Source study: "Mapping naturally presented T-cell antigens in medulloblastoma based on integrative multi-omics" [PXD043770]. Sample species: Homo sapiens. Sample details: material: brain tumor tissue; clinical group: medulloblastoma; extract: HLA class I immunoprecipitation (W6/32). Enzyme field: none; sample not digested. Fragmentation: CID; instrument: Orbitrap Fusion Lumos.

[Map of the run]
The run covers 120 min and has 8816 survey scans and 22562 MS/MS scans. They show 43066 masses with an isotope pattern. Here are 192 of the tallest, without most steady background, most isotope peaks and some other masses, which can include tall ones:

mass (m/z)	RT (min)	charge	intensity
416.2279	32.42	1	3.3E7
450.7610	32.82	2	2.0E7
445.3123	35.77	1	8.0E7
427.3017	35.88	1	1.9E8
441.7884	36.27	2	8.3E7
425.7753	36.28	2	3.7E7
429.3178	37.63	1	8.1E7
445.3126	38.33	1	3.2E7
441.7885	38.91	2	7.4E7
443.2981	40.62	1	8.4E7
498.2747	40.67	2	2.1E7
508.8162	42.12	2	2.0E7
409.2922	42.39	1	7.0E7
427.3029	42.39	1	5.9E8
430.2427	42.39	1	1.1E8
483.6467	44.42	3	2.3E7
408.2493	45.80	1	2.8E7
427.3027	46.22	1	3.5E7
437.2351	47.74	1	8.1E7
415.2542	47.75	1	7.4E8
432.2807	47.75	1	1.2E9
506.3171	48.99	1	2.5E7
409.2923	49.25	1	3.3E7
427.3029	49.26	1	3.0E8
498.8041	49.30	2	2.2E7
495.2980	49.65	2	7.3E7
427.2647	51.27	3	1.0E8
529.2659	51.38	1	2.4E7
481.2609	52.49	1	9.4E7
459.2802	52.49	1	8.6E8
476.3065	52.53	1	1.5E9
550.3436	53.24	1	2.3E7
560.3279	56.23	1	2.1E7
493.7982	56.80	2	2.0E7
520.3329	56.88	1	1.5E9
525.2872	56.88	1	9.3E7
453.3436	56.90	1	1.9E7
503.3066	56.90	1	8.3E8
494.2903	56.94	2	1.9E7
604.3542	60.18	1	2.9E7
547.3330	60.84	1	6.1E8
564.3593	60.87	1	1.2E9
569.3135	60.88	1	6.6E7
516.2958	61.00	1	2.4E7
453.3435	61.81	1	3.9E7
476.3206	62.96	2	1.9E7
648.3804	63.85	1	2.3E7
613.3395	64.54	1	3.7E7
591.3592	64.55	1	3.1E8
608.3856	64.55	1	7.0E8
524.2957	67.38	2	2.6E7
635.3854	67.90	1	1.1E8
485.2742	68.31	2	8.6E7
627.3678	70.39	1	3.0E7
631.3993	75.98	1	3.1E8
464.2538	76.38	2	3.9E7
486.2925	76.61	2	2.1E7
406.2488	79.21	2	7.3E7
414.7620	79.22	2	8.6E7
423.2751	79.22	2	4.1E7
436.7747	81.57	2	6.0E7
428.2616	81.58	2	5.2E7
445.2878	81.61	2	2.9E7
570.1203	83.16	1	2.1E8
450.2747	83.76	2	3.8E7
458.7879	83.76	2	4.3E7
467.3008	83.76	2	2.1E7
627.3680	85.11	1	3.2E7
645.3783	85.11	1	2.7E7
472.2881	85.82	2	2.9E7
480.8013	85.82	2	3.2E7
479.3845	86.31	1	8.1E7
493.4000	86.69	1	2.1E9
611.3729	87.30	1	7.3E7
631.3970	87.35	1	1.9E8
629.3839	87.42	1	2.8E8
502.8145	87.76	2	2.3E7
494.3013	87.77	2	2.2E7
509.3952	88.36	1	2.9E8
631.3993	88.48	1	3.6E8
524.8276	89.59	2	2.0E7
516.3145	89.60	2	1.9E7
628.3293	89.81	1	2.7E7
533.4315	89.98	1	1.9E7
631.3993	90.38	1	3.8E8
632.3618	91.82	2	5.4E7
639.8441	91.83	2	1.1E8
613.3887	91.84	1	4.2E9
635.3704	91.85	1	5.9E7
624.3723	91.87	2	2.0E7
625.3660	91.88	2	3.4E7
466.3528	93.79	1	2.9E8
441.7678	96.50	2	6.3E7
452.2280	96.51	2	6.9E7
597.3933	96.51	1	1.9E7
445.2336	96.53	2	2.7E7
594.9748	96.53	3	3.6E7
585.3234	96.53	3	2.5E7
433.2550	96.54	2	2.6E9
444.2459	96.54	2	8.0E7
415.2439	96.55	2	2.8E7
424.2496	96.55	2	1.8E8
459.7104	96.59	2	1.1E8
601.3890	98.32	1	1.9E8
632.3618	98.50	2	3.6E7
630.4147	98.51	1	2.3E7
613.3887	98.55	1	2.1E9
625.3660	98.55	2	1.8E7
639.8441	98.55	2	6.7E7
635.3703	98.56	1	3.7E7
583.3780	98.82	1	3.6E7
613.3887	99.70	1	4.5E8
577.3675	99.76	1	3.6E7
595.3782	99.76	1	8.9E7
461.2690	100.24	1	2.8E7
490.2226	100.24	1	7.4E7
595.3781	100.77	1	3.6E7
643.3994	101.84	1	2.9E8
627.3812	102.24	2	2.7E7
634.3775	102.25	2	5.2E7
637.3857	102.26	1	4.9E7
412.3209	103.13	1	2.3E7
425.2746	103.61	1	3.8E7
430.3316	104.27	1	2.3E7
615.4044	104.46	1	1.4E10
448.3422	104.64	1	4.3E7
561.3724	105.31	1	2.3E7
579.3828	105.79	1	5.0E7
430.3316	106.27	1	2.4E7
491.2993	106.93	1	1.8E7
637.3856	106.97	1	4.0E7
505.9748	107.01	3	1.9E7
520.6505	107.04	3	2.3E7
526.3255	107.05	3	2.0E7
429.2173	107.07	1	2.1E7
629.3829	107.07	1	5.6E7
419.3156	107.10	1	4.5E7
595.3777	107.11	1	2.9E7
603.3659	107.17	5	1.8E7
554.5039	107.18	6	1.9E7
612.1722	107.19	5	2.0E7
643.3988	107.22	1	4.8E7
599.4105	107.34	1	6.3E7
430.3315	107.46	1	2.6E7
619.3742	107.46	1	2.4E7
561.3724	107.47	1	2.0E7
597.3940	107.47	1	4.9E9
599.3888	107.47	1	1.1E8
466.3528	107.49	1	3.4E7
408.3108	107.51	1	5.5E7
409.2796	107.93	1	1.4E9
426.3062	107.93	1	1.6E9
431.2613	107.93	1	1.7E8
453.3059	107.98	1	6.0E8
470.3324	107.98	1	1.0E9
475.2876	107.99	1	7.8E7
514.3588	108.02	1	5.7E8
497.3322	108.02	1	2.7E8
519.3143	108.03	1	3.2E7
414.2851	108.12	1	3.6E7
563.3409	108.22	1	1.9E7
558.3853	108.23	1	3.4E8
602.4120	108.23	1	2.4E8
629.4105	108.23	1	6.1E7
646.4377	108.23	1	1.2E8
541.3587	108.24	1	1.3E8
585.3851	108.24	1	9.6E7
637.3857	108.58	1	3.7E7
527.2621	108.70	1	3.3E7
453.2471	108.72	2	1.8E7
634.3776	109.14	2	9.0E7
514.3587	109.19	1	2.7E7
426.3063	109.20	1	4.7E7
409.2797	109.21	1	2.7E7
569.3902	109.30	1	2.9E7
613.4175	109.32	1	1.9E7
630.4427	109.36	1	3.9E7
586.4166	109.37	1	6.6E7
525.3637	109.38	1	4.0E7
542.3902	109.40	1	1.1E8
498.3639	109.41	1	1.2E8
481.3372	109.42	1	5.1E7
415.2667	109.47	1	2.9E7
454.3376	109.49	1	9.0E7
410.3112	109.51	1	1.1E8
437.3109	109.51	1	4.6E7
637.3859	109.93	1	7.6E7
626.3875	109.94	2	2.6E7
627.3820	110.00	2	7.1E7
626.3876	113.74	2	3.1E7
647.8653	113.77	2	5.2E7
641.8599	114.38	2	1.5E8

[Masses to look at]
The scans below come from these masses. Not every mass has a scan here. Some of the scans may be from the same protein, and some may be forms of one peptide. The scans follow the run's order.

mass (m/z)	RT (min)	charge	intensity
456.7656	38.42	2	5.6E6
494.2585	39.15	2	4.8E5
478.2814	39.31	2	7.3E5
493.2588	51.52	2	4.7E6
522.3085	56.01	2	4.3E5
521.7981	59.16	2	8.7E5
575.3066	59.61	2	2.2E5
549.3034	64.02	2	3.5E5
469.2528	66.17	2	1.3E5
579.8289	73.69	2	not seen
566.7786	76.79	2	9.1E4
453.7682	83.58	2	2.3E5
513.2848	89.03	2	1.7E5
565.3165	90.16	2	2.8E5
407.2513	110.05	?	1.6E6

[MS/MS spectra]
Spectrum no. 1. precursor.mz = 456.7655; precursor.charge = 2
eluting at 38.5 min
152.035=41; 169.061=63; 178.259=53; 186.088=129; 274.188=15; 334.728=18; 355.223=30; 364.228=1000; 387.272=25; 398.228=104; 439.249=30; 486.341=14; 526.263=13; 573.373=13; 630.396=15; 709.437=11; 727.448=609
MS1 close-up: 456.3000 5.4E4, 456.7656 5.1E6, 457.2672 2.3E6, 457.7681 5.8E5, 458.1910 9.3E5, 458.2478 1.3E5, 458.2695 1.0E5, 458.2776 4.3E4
Suggested sequence: GQPGSVLRV [firm, 99%]
Explained peaks:
  274.188 y2
  387.272 y3
  486.341 y4
  573.373 y5
  630.396 y6
  727.448 y7
  364.228 y7²⁺
  186.088 b2
  526.263 b6
  398.228 b8²⁺
  709.437 y7-H2O
  355.223 y7-H2O²⁺
  169.061 b2-NH3

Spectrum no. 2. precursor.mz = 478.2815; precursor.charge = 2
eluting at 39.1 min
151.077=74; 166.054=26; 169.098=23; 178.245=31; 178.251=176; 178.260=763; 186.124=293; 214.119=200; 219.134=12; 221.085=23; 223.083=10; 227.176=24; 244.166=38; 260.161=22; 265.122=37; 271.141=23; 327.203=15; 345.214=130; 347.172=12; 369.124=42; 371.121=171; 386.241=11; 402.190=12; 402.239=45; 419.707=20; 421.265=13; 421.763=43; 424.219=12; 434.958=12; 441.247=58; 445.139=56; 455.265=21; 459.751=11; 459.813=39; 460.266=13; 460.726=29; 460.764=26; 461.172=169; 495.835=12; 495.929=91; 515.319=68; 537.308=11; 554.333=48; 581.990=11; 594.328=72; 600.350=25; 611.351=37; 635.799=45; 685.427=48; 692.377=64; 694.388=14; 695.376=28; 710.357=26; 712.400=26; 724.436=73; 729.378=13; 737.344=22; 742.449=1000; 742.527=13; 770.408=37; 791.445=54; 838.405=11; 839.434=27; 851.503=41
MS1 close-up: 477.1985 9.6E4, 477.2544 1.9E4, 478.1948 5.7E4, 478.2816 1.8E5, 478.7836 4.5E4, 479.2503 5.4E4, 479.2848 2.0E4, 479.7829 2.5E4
Suggested sequence: NVGGLIGTPK [firm, 99%]
Explained peaks:
  244.166 y2
  345.214 y3
  402.239 y4
  515.319 y5
  685.427 y7
  742.449 y8
  421.265 y9²⁺
  214.119 b2
  271.141 b3
  441.247 b5
  554.333 b6
  611.351 b7
  712.400 b8
  327.203 y3-H2O
  724.436 y8-H2O
  424.219 b5-NH3
  537.308 b6-NH3
  594.328 b7-NH3
  694.388 b8-H2O
  695.376 b8-NH3
  791.445 b9-H2O
  186.124 a2
  227.176 int(LI)

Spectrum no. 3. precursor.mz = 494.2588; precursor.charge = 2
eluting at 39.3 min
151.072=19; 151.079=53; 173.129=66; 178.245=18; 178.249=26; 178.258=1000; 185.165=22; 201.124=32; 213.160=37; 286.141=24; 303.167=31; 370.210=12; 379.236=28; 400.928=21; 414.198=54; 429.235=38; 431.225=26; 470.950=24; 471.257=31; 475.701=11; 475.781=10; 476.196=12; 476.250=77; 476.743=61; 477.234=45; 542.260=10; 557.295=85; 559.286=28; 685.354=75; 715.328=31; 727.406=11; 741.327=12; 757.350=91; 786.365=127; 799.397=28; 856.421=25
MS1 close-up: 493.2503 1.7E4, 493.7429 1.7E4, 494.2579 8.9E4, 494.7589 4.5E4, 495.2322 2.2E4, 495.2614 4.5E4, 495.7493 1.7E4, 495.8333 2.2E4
Suggested sequence: VLSEQQNGL [firm, 99%]
Explained peaks:
  303.167 y3
  431.225 y4
  559.286 y5
  213.160 b2
  429.235 b4
  557.295 b5
  685.354 b6
  799.397 b7
  856.421 b8
  286.141 y3-NH3
  414.198 y4-NH3
  542.260 y5-NH3
  757.350 y7-H2O
  185.165 a2

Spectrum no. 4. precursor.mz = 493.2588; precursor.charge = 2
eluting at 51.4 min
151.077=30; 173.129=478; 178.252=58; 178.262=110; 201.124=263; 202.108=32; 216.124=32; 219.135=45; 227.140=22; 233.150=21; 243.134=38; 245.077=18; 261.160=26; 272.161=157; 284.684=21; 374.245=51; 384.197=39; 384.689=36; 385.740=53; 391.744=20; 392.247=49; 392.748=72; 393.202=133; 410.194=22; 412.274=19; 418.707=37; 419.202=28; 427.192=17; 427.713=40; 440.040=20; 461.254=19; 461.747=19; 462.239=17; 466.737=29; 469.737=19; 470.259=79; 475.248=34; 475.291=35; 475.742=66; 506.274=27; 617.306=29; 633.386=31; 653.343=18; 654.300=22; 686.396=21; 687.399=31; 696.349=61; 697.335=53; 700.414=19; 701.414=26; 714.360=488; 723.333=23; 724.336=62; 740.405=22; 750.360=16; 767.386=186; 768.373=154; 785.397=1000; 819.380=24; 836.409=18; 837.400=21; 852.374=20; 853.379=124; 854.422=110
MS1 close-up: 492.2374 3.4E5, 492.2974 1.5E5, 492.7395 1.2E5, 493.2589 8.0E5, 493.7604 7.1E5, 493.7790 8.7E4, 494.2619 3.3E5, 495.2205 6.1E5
Suggested sequence: SLAPHFNSL [firm, 99%]
Explained peaks:
  219.135 y2
  617.306 y5
  714.360 y6
  785.397 y7
  393.202 y7²⁺
  201.124 b2
  272.161 b3
  506.274 b5
  653.343 b6
  767.386 b7
  384.197 b7²⁺
  854.422 b8
  427.713 b8²⁺
  462.239 y4-H2O
  696.349 y6-H2O
  697.335 y6-NH3
  768.373 y7-NH3
  384.689 y7-NH3²⁺
  750.360 b7-NH3
  836.409 b8-H2O
  418.707 b8-H2O²⁺
  419.202 b8-NH3²⁺
  173.129 a2

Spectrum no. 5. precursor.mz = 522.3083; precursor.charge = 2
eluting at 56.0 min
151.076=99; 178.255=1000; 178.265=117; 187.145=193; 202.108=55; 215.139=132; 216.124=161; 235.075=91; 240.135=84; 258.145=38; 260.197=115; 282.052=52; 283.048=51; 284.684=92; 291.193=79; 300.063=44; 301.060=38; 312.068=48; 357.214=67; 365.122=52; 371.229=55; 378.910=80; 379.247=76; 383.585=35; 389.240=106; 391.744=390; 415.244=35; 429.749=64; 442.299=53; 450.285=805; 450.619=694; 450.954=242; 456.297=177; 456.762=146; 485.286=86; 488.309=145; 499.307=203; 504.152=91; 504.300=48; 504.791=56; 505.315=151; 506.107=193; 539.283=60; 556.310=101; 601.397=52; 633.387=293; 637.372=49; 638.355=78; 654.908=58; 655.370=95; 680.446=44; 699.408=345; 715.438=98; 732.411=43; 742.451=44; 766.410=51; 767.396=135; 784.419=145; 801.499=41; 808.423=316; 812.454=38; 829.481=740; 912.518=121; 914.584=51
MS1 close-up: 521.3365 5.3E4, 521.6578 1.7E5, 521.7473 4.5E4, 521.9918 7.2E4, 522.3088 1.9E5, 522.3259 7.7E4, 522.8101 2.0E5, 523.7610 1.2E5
Suggested sequence: TLNNLVEKL [firm, 99%]
Explained peaks:
  260.197 y2
  389.240 y3
  488.309 y4
  601.397 y5
  715.438 y6
  829.481 y7
  415.244 y7²⁺
  215.139 b2
  556.310 b5
  784.419 b7
  912.518 b8
  456.762 b8²⁺
  371.229 y3-H2O
  812.454 y7-NH3
  539.283 b5-NH3
  637.372 b6-H2O
  638.355 b6-NH3
  766.410 b7-H2O
  767.396 b7-NH3
  187.145 a2
  357.214 int(VEK)

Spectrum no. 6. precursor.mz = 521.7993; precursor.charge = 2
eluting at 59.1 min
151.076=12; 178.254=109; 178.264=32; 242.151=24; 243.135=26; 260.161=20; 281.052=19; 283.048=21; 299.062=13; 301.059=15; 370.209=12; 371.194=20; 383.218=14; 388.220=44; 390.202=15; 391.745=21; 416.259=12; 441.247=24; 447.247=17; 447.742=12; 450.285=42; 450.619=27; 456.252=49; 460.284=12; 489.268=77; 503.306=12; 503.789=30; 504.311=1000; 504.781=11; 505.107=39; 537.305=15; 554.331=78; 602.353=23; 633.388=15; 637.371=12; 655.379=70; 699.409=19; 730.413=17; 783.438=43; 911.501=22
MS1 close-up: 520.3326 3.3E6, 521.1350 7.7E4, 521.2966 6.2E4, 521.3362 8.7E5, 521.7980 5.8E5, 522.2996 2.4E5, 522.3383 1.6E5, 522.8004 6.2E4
Suggested sequence: QLAQLTQQL [firm, 98%]
Explained peaks:
  260.161 y2
  388.220 y3
  489.268 y4
  602.353 y5
  730.413 y6
  242.151 b2
  441.247 b4
  554.331 b5
  655.379 b6
  783.438 b7
  911.501 b8
  243.135 y2-NH3
  370.209 y3-H2O
  371.194 y3-NH3
  537.305 b5-NH3
  637.371 b6-H2O

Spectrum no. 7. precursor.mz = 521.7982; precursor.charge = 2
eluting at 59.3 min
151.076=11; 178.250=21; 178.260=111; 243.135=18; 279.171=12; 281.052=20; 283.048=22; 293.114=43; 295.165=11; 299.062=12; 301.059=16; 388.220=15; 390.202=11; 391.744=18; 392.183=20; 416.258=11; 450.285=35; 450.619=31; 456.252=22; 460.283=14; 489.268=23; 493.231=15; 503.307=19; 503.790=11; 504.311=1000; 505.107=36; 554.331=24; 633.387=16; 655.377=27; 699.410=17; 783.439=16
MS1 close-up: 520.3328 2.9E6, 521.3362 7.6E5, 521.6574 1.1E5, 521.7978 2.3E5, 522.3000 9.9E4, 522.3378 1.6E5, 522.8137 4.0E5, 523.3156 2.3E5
Same precursor as scan 6 and at about the same time. Shared peaks include that scan's b5, b6, b7, y3 and y4.
Suggested sequence: QLAQLTQQL [good, 85%]
Explained peaks:
  388.220 y3
  489.268 y4
  554.331 b5
  655.377 b6
  783.439 b7
  243.135 y2-NH3

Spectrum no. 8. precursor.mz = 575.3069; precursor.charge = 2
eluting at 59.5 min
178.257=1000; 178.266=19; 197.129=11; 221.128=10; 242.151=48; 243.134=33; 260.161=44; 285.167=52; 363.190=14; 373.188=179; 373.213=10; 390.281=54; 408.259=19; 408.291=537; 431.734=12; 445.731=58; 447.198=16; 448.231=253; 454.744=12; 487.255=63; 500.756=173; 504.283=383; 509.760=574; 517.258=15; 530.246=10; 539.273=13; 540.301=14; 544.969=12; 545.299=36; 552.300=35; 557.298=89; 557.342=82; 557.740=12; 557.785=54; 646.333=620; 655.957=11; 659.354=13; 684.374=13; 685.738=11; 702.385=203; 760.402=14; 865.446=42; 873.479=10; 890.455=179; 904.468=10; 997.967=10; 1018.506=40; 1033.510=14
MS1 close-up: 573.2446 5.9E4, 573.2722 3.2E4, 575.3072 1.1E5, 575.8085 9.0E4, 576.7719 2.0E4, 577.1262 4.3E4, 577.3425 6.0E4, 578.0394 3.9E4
Suggested sequence: RQYPTPFQL [firm, 99%]
Explained peaks:
  260.161 y2
  504.283 y4
  702.385 y6
  865.446 y7
  285.167 b2
  448.231 b3
  646.333 b5
  890.455 b7
  445.731 b7²⁺
  1018.506 b8
  509.760 b8²⁺
  242.151 y2-H2O
  243.134 y2-NH3
  487.255 y4-NH3
  684.374 y6-H2O
  363.190 b6-H2O²⁺
  500.756 b8-H2O²⁺
  373.188 int(PFQ)

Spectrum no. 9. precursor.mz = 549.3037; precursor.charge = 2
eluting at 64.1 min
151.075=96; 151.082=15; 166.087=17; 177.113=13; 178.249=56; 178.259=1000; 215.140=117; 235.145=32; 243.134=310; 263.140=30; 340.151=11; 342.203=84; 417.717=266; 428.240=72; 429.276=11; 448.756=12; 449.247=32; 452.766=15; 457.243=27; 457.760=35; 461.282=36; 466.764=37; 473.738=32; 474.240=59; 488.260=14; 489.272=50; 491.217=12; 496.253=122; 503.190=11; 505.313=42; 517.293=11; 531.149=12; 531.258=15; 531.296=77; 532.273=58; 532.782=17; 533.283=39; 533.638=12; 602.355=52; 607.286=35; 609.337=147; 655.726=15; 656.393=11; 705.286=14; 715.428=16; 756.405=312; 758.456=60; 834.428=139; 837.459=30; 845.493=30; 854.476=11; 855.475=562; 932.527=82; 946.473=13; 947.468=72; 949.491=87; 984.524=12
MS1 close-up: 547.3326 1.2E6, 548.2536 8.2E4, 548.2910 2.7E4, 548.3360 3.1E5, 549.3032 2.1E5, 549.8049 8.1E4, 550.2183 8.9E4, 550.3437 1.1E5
Suggested sequence: IEVFIRSSF [firm, 99%]
Explained peaks:
  166.087 y1
  340.151 y3
  496.253 y4
  609.337 y5
  756.405 y6
  855.475 y7
  428.240 y7²⁺
  984.524 y8
  243.134 b2
  342.203 b3
  489.272 b4
  602.355 b5
  758.456 b6
  845.493 b7
  932.527 b8
  466.764 b8²⁺
  837.459 y7-H2O
  457.760 b8-H2O²⁺
  215.140 a2

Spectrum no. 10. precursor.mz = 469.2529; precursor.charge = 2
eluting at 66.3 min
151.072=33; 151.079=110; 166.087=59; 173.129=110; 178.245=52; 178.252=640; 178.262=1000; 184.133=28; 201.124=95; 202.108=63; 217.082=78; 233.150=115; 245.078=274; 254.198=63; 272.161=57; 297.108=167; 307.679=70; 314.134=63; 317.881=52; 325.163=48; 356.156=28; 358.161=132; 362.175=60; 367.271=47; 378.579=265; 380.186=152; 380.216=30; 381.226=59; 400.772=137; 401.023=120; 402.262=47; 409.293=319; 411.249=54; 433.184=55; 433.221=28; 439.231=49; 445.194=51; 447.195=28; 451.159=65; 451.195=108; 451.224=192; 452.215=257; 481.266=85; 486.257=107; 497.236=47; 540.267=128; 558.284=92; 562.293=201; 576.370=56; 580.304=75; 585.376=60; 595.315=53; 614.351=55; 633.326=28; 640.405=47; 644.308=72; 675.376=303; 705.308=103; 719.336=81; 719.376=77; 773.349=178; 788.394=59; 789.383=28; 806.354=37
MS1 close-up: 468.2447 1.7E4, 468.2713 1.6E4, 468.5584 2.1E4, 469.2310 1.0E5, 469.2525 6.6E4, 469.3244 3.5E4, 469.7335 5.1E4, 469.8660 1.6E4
Suggested sequence: SLAANTFTI [good, 90%]
Explained peaks:
  233.150 y2
  380.216 y3
  481.266 y4
  595.315 y5
  201.124 b2
  272.161 b3
  558.284 b6
  719.376 y7-H2O
  439.231 b5-H2O
  788.394 b8-H2O
  789.383 b8-NH3
  173.129 a2
Probably co-isolated: DEISIM(+15.99)TL (2+), giving b2 245.078, b3 358.161, y3 380.186, b4 445.194, y5 580.304, b6 705.308

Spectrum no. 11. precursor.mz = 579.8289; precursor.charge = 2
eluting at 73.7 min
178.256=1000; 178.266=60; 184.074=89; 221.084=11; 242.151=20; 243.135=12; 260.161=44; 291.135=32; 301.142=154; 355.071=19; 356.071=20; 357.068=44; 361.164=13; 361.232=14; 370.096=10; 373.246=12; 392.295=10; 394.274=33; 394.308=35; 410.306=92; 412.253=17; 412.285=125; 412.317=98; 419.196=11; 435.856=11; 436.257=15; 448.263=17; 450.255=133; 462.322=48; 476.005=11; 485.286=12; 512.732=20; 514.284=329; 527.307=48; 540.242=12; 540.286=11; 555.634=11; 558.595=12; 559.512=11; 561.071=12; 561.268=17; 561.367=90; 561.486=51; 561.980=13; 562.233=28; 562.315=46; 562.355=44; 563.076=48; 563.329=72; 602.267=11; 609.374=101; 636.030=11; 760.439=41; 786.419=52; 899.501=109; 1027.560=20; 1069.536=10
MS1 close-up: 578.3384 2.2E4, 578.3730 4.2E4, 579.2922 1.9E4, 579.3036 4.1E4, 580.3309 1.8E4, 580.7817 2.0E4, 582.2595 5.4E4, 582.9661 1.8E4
Suggested sequence: no peptide assigned

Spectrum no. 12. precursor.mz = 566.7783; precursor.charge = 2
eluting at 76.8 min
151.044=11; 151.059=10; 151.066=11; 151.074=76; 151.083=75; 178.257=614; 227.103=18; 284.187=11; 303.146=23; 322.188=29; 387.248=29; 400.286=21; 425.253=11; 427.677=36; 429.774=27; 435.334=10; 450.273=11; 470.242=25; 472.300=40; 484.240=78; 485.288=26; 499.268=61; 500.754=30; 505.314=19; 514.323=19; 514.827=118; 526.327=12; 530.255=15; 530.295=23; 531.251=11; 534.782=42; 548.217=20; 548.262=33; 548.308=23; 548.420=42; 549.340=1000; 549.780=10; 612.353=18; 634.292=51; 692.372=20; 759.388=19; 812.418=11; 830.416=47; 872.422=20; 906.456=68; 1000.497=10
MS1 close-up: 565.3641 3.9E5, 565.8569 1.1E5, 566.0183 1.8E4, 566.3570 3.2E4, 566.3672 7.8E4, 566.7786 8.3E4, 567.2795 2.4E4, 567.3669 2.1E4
Suggested sequence: PEFM(+15.99)LPVHF [good, 85%]; or PEYMLPVHF [speculative, 5%]
The fragments do not clearly separate these candidates.
Explained peaks, assuming the first:
  303.146 y2
  499.268 y4
  612.353 y5
  759.388 y6
  906.456 y7
  227.103 b2
  634.292 b5
  830.416 b7
  484.240 b8²⁺
  534.782 p-CH4SO²⁺

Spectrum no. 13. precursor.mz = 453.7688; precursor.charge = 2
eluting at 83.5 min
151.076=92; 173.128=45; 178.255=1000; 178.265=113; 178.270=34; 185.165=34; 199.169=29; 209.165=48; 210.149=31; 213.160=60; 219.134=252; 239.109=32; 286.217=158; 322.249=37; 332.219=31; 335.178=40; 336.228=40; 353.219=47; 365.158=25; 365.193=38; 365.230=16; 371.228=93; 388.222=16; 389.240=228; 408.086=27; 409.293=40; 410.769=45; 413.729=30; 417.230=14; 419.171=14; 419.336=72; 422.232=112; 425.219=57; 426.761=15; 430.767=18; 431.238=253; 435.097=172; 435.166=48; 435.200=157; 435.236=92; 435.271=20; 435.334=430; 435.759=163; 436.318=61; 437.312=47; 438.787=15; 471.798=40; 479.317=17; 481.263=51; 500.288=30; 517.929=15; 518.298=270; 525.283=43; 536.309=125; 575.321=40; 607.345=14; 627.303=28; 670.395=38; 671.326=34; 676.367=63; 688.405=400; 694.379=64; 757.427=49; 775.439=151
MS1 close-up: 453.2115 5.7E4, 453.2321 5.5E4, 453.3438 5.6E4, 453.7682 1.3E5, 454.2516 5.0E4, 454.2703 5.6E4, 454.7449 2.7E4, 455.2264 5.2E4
Suggested sequence: IVSAFGLSI [firm, 99%]
Explained peaks:
  219.134 y2
  332.219 y3
  389.240 y4
  536.309 y5
  607.345 y6
  694.379 y7
  213.160 b2
  371.228 b4
  518.298 b5
  575.321 b6
  688.405 b7
  775.439 b8
  676.367 y7-H2O
  353.219 b4-H2O
  500.288 b5-H2O
  670.395 b7-H2O
  757.427 b8-H2O
  185.165 a2

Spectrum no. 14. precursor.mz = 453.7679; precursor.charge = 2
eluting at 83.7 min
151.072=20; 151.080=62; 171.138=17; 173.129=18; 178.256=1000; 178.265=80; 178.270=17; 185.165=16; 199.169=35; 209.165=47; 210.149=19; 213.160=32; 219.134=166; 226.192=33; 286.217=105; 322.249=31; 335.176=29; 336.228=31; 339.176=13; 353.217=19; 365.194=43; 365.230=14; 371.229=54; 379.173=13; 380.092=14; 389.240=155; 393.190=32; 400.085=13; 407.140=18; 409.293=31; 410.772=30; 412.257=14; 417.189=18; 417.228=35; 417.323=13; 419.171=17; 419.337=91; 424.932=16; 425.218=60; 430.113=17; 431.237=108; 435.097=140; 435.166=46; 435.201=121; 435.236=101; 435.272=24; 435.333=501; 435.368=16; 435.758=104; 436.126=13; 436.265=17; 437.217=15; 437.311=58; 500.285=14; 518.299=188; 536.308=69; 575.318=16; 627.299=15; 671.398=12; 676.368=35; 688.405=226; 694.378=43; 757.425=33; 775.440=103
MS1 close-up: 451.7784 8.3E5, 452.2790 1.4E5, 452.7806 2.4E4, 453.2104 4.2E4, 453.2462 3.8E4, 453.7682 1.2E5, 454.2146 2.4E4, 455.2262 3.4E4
The same precursor as scan 13 and at about the same time. The peaks in common include that scan's b5, b6, b7, b8, y2, y4, y5 and y7.
Suggested sequence: IVSAFGLSI [firm, 99%]
Explained peaks:
  219.134 y2
  389.240 y4
  536.308 y5
  694.378 y7
  213.160 b2
  371.229 b4
  518.299 b5
  575.318 b6
  688.405 b7
  775.440 b8
  676.368 y7-H2O
  353.217 b4-H2O
  500.285 b5-H2O
  757.425 b8-H2O
  185.165 a2

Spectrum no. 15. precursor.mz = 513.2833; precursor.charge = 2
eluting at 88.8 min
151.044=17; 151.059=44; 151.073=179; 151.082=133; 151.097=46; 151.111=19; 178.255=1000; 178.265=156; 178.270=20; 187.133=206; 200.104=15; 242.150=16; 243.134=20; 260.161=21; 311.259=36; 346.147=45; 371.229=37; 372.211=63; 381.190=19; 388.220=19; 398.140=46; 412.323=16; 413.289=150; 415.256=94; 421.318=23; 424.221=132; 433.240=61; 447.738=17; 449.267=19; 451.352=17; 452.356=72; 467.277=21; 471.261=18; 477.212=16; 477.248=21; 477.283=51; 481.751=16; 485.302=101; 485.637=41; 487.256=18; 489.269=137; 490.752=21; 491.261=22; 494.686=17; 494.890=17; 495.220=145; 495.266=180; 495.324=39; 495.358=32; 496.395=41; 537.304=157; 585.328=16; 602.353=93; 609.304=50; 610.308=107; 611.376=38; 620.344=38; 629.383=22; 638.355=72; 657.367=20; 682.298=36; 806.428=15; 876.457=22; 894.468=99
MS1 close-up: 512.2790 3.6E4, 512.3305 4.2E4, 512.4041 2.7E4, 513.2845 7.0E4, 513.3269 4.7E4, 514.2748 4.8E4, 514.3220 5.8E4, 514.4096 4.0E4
Compared with scan 7, this peptide measures about 17.03 Da lighter. The peaks in common include scan 7's y3 and y4. Shifted by that mass: scan 7's b5 to 537.304, b6 to 638.355.
Suggested sequence: (-17.03)-QLAQLTQQL [firm, 99%]
Explained peaks:
  260.161 y2
  388.220 y3
  489.269 y4
  602.353 y5
  424.221 b4
  537.304 b5
  638.355 b6
  894.468 b8
  242.150 y2-H2O
  243.134 y2-NH3
  471.261 y4-H2O
  585.328 y5-NH3
  620.344 b6-H2O
  876.457 b8-H2O

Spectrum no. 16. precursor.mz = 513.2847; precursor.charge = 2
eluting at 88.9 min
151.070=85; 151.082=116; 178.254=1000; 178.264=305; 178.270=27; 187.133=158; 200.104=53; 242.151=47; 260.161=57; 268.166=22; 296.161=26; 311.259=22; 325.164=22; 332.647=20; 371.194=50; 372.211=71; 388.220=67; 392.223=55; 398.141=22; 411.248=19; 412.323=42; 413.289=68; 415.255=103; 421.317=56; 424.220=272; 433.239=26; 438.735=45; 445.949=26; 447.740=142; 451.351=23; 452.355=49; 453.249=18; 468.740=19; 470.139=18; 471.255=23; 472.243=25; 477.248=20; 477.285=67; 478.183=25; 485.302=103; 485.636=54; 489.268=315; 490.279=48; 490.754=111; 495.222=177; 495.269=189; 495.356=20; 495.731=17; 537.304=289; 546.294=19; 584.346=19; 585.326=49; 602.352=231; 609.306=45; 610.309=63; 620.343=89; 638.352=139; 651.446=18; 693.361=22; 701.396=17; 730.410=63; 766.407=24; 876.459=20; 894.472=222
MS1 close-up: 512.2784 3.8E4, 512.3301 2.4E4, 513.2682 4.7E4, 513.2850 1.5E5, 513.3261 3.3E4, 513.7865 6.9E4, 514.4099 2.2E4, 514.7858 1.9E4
Same precursor as scan 15 and at about the same time. Recurring here: that scan's b4, b5, b6, b8, y2, y3, y4 and y5.
Suggested sequence: (-17.03)-QLAQLTQQL [firm, 99%]
Explained peaks:
  260.161 y2
  388.220 y3
  489.268 y4
  602.352 y5
  730.410 y6
  296.161 b3
  424.220 b4
  537.304 b5
  638.352 b6
  766.407 b7
  894.472 b8
  242.151 y2-H2O
  371.194 y3-NH3
  471.255 y4-H2O
  472.243 y4-NH3
  584.346 y5-H2O
  585.326 y5-NH3
  620.343 b6-H2O
  876.459 b8-H2O
  268.166 a3

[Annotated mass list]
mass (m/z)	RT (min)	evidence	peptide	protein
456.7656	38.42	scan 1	GQPGSVLRV	RNH1
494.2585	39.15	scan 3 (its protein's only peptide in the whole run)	VLSEQQNGL	SLC38A10 (rests on one peptide)
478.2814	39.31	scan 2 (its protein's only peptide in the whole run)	NVGGLIGTPK	EYA2 (rests on one peptide)
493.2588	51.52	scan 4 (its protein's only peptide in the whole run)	SLAPHFNSL	TXNDC15 (rests on one peptide)
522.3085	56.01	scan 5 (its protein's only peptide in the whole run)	TLNNLVEKL	TRIM35 (rests on one peptide)
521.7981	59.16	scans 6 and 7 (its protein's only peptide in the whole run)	QLAQLTQQL	CCDC107 (rests on one peptide)
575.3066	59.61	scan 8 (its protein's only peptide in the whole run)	RQYPTPFQL	ZNF280C (rests on one peptide)
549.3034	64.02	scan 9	IEVFIRSSF	GBP1
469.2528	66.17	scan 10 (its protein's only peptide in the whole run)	SLAANTFTI	BTF3 (rests on one peptide)
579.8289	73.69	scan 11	unknown	-
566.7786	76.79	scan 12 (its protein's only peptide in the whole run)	PEFM(+15.99)LPVHF	PYGL (rests on one peptide)
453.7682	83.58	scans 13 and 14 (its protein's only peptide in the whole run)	IVSAFGLSI	DYNLT1 (rests on one peptide)
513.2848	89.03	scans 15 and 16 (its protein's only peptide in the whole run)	(-17.03)-QLAQLTQQL	CCDC107 (rests on one peptide)
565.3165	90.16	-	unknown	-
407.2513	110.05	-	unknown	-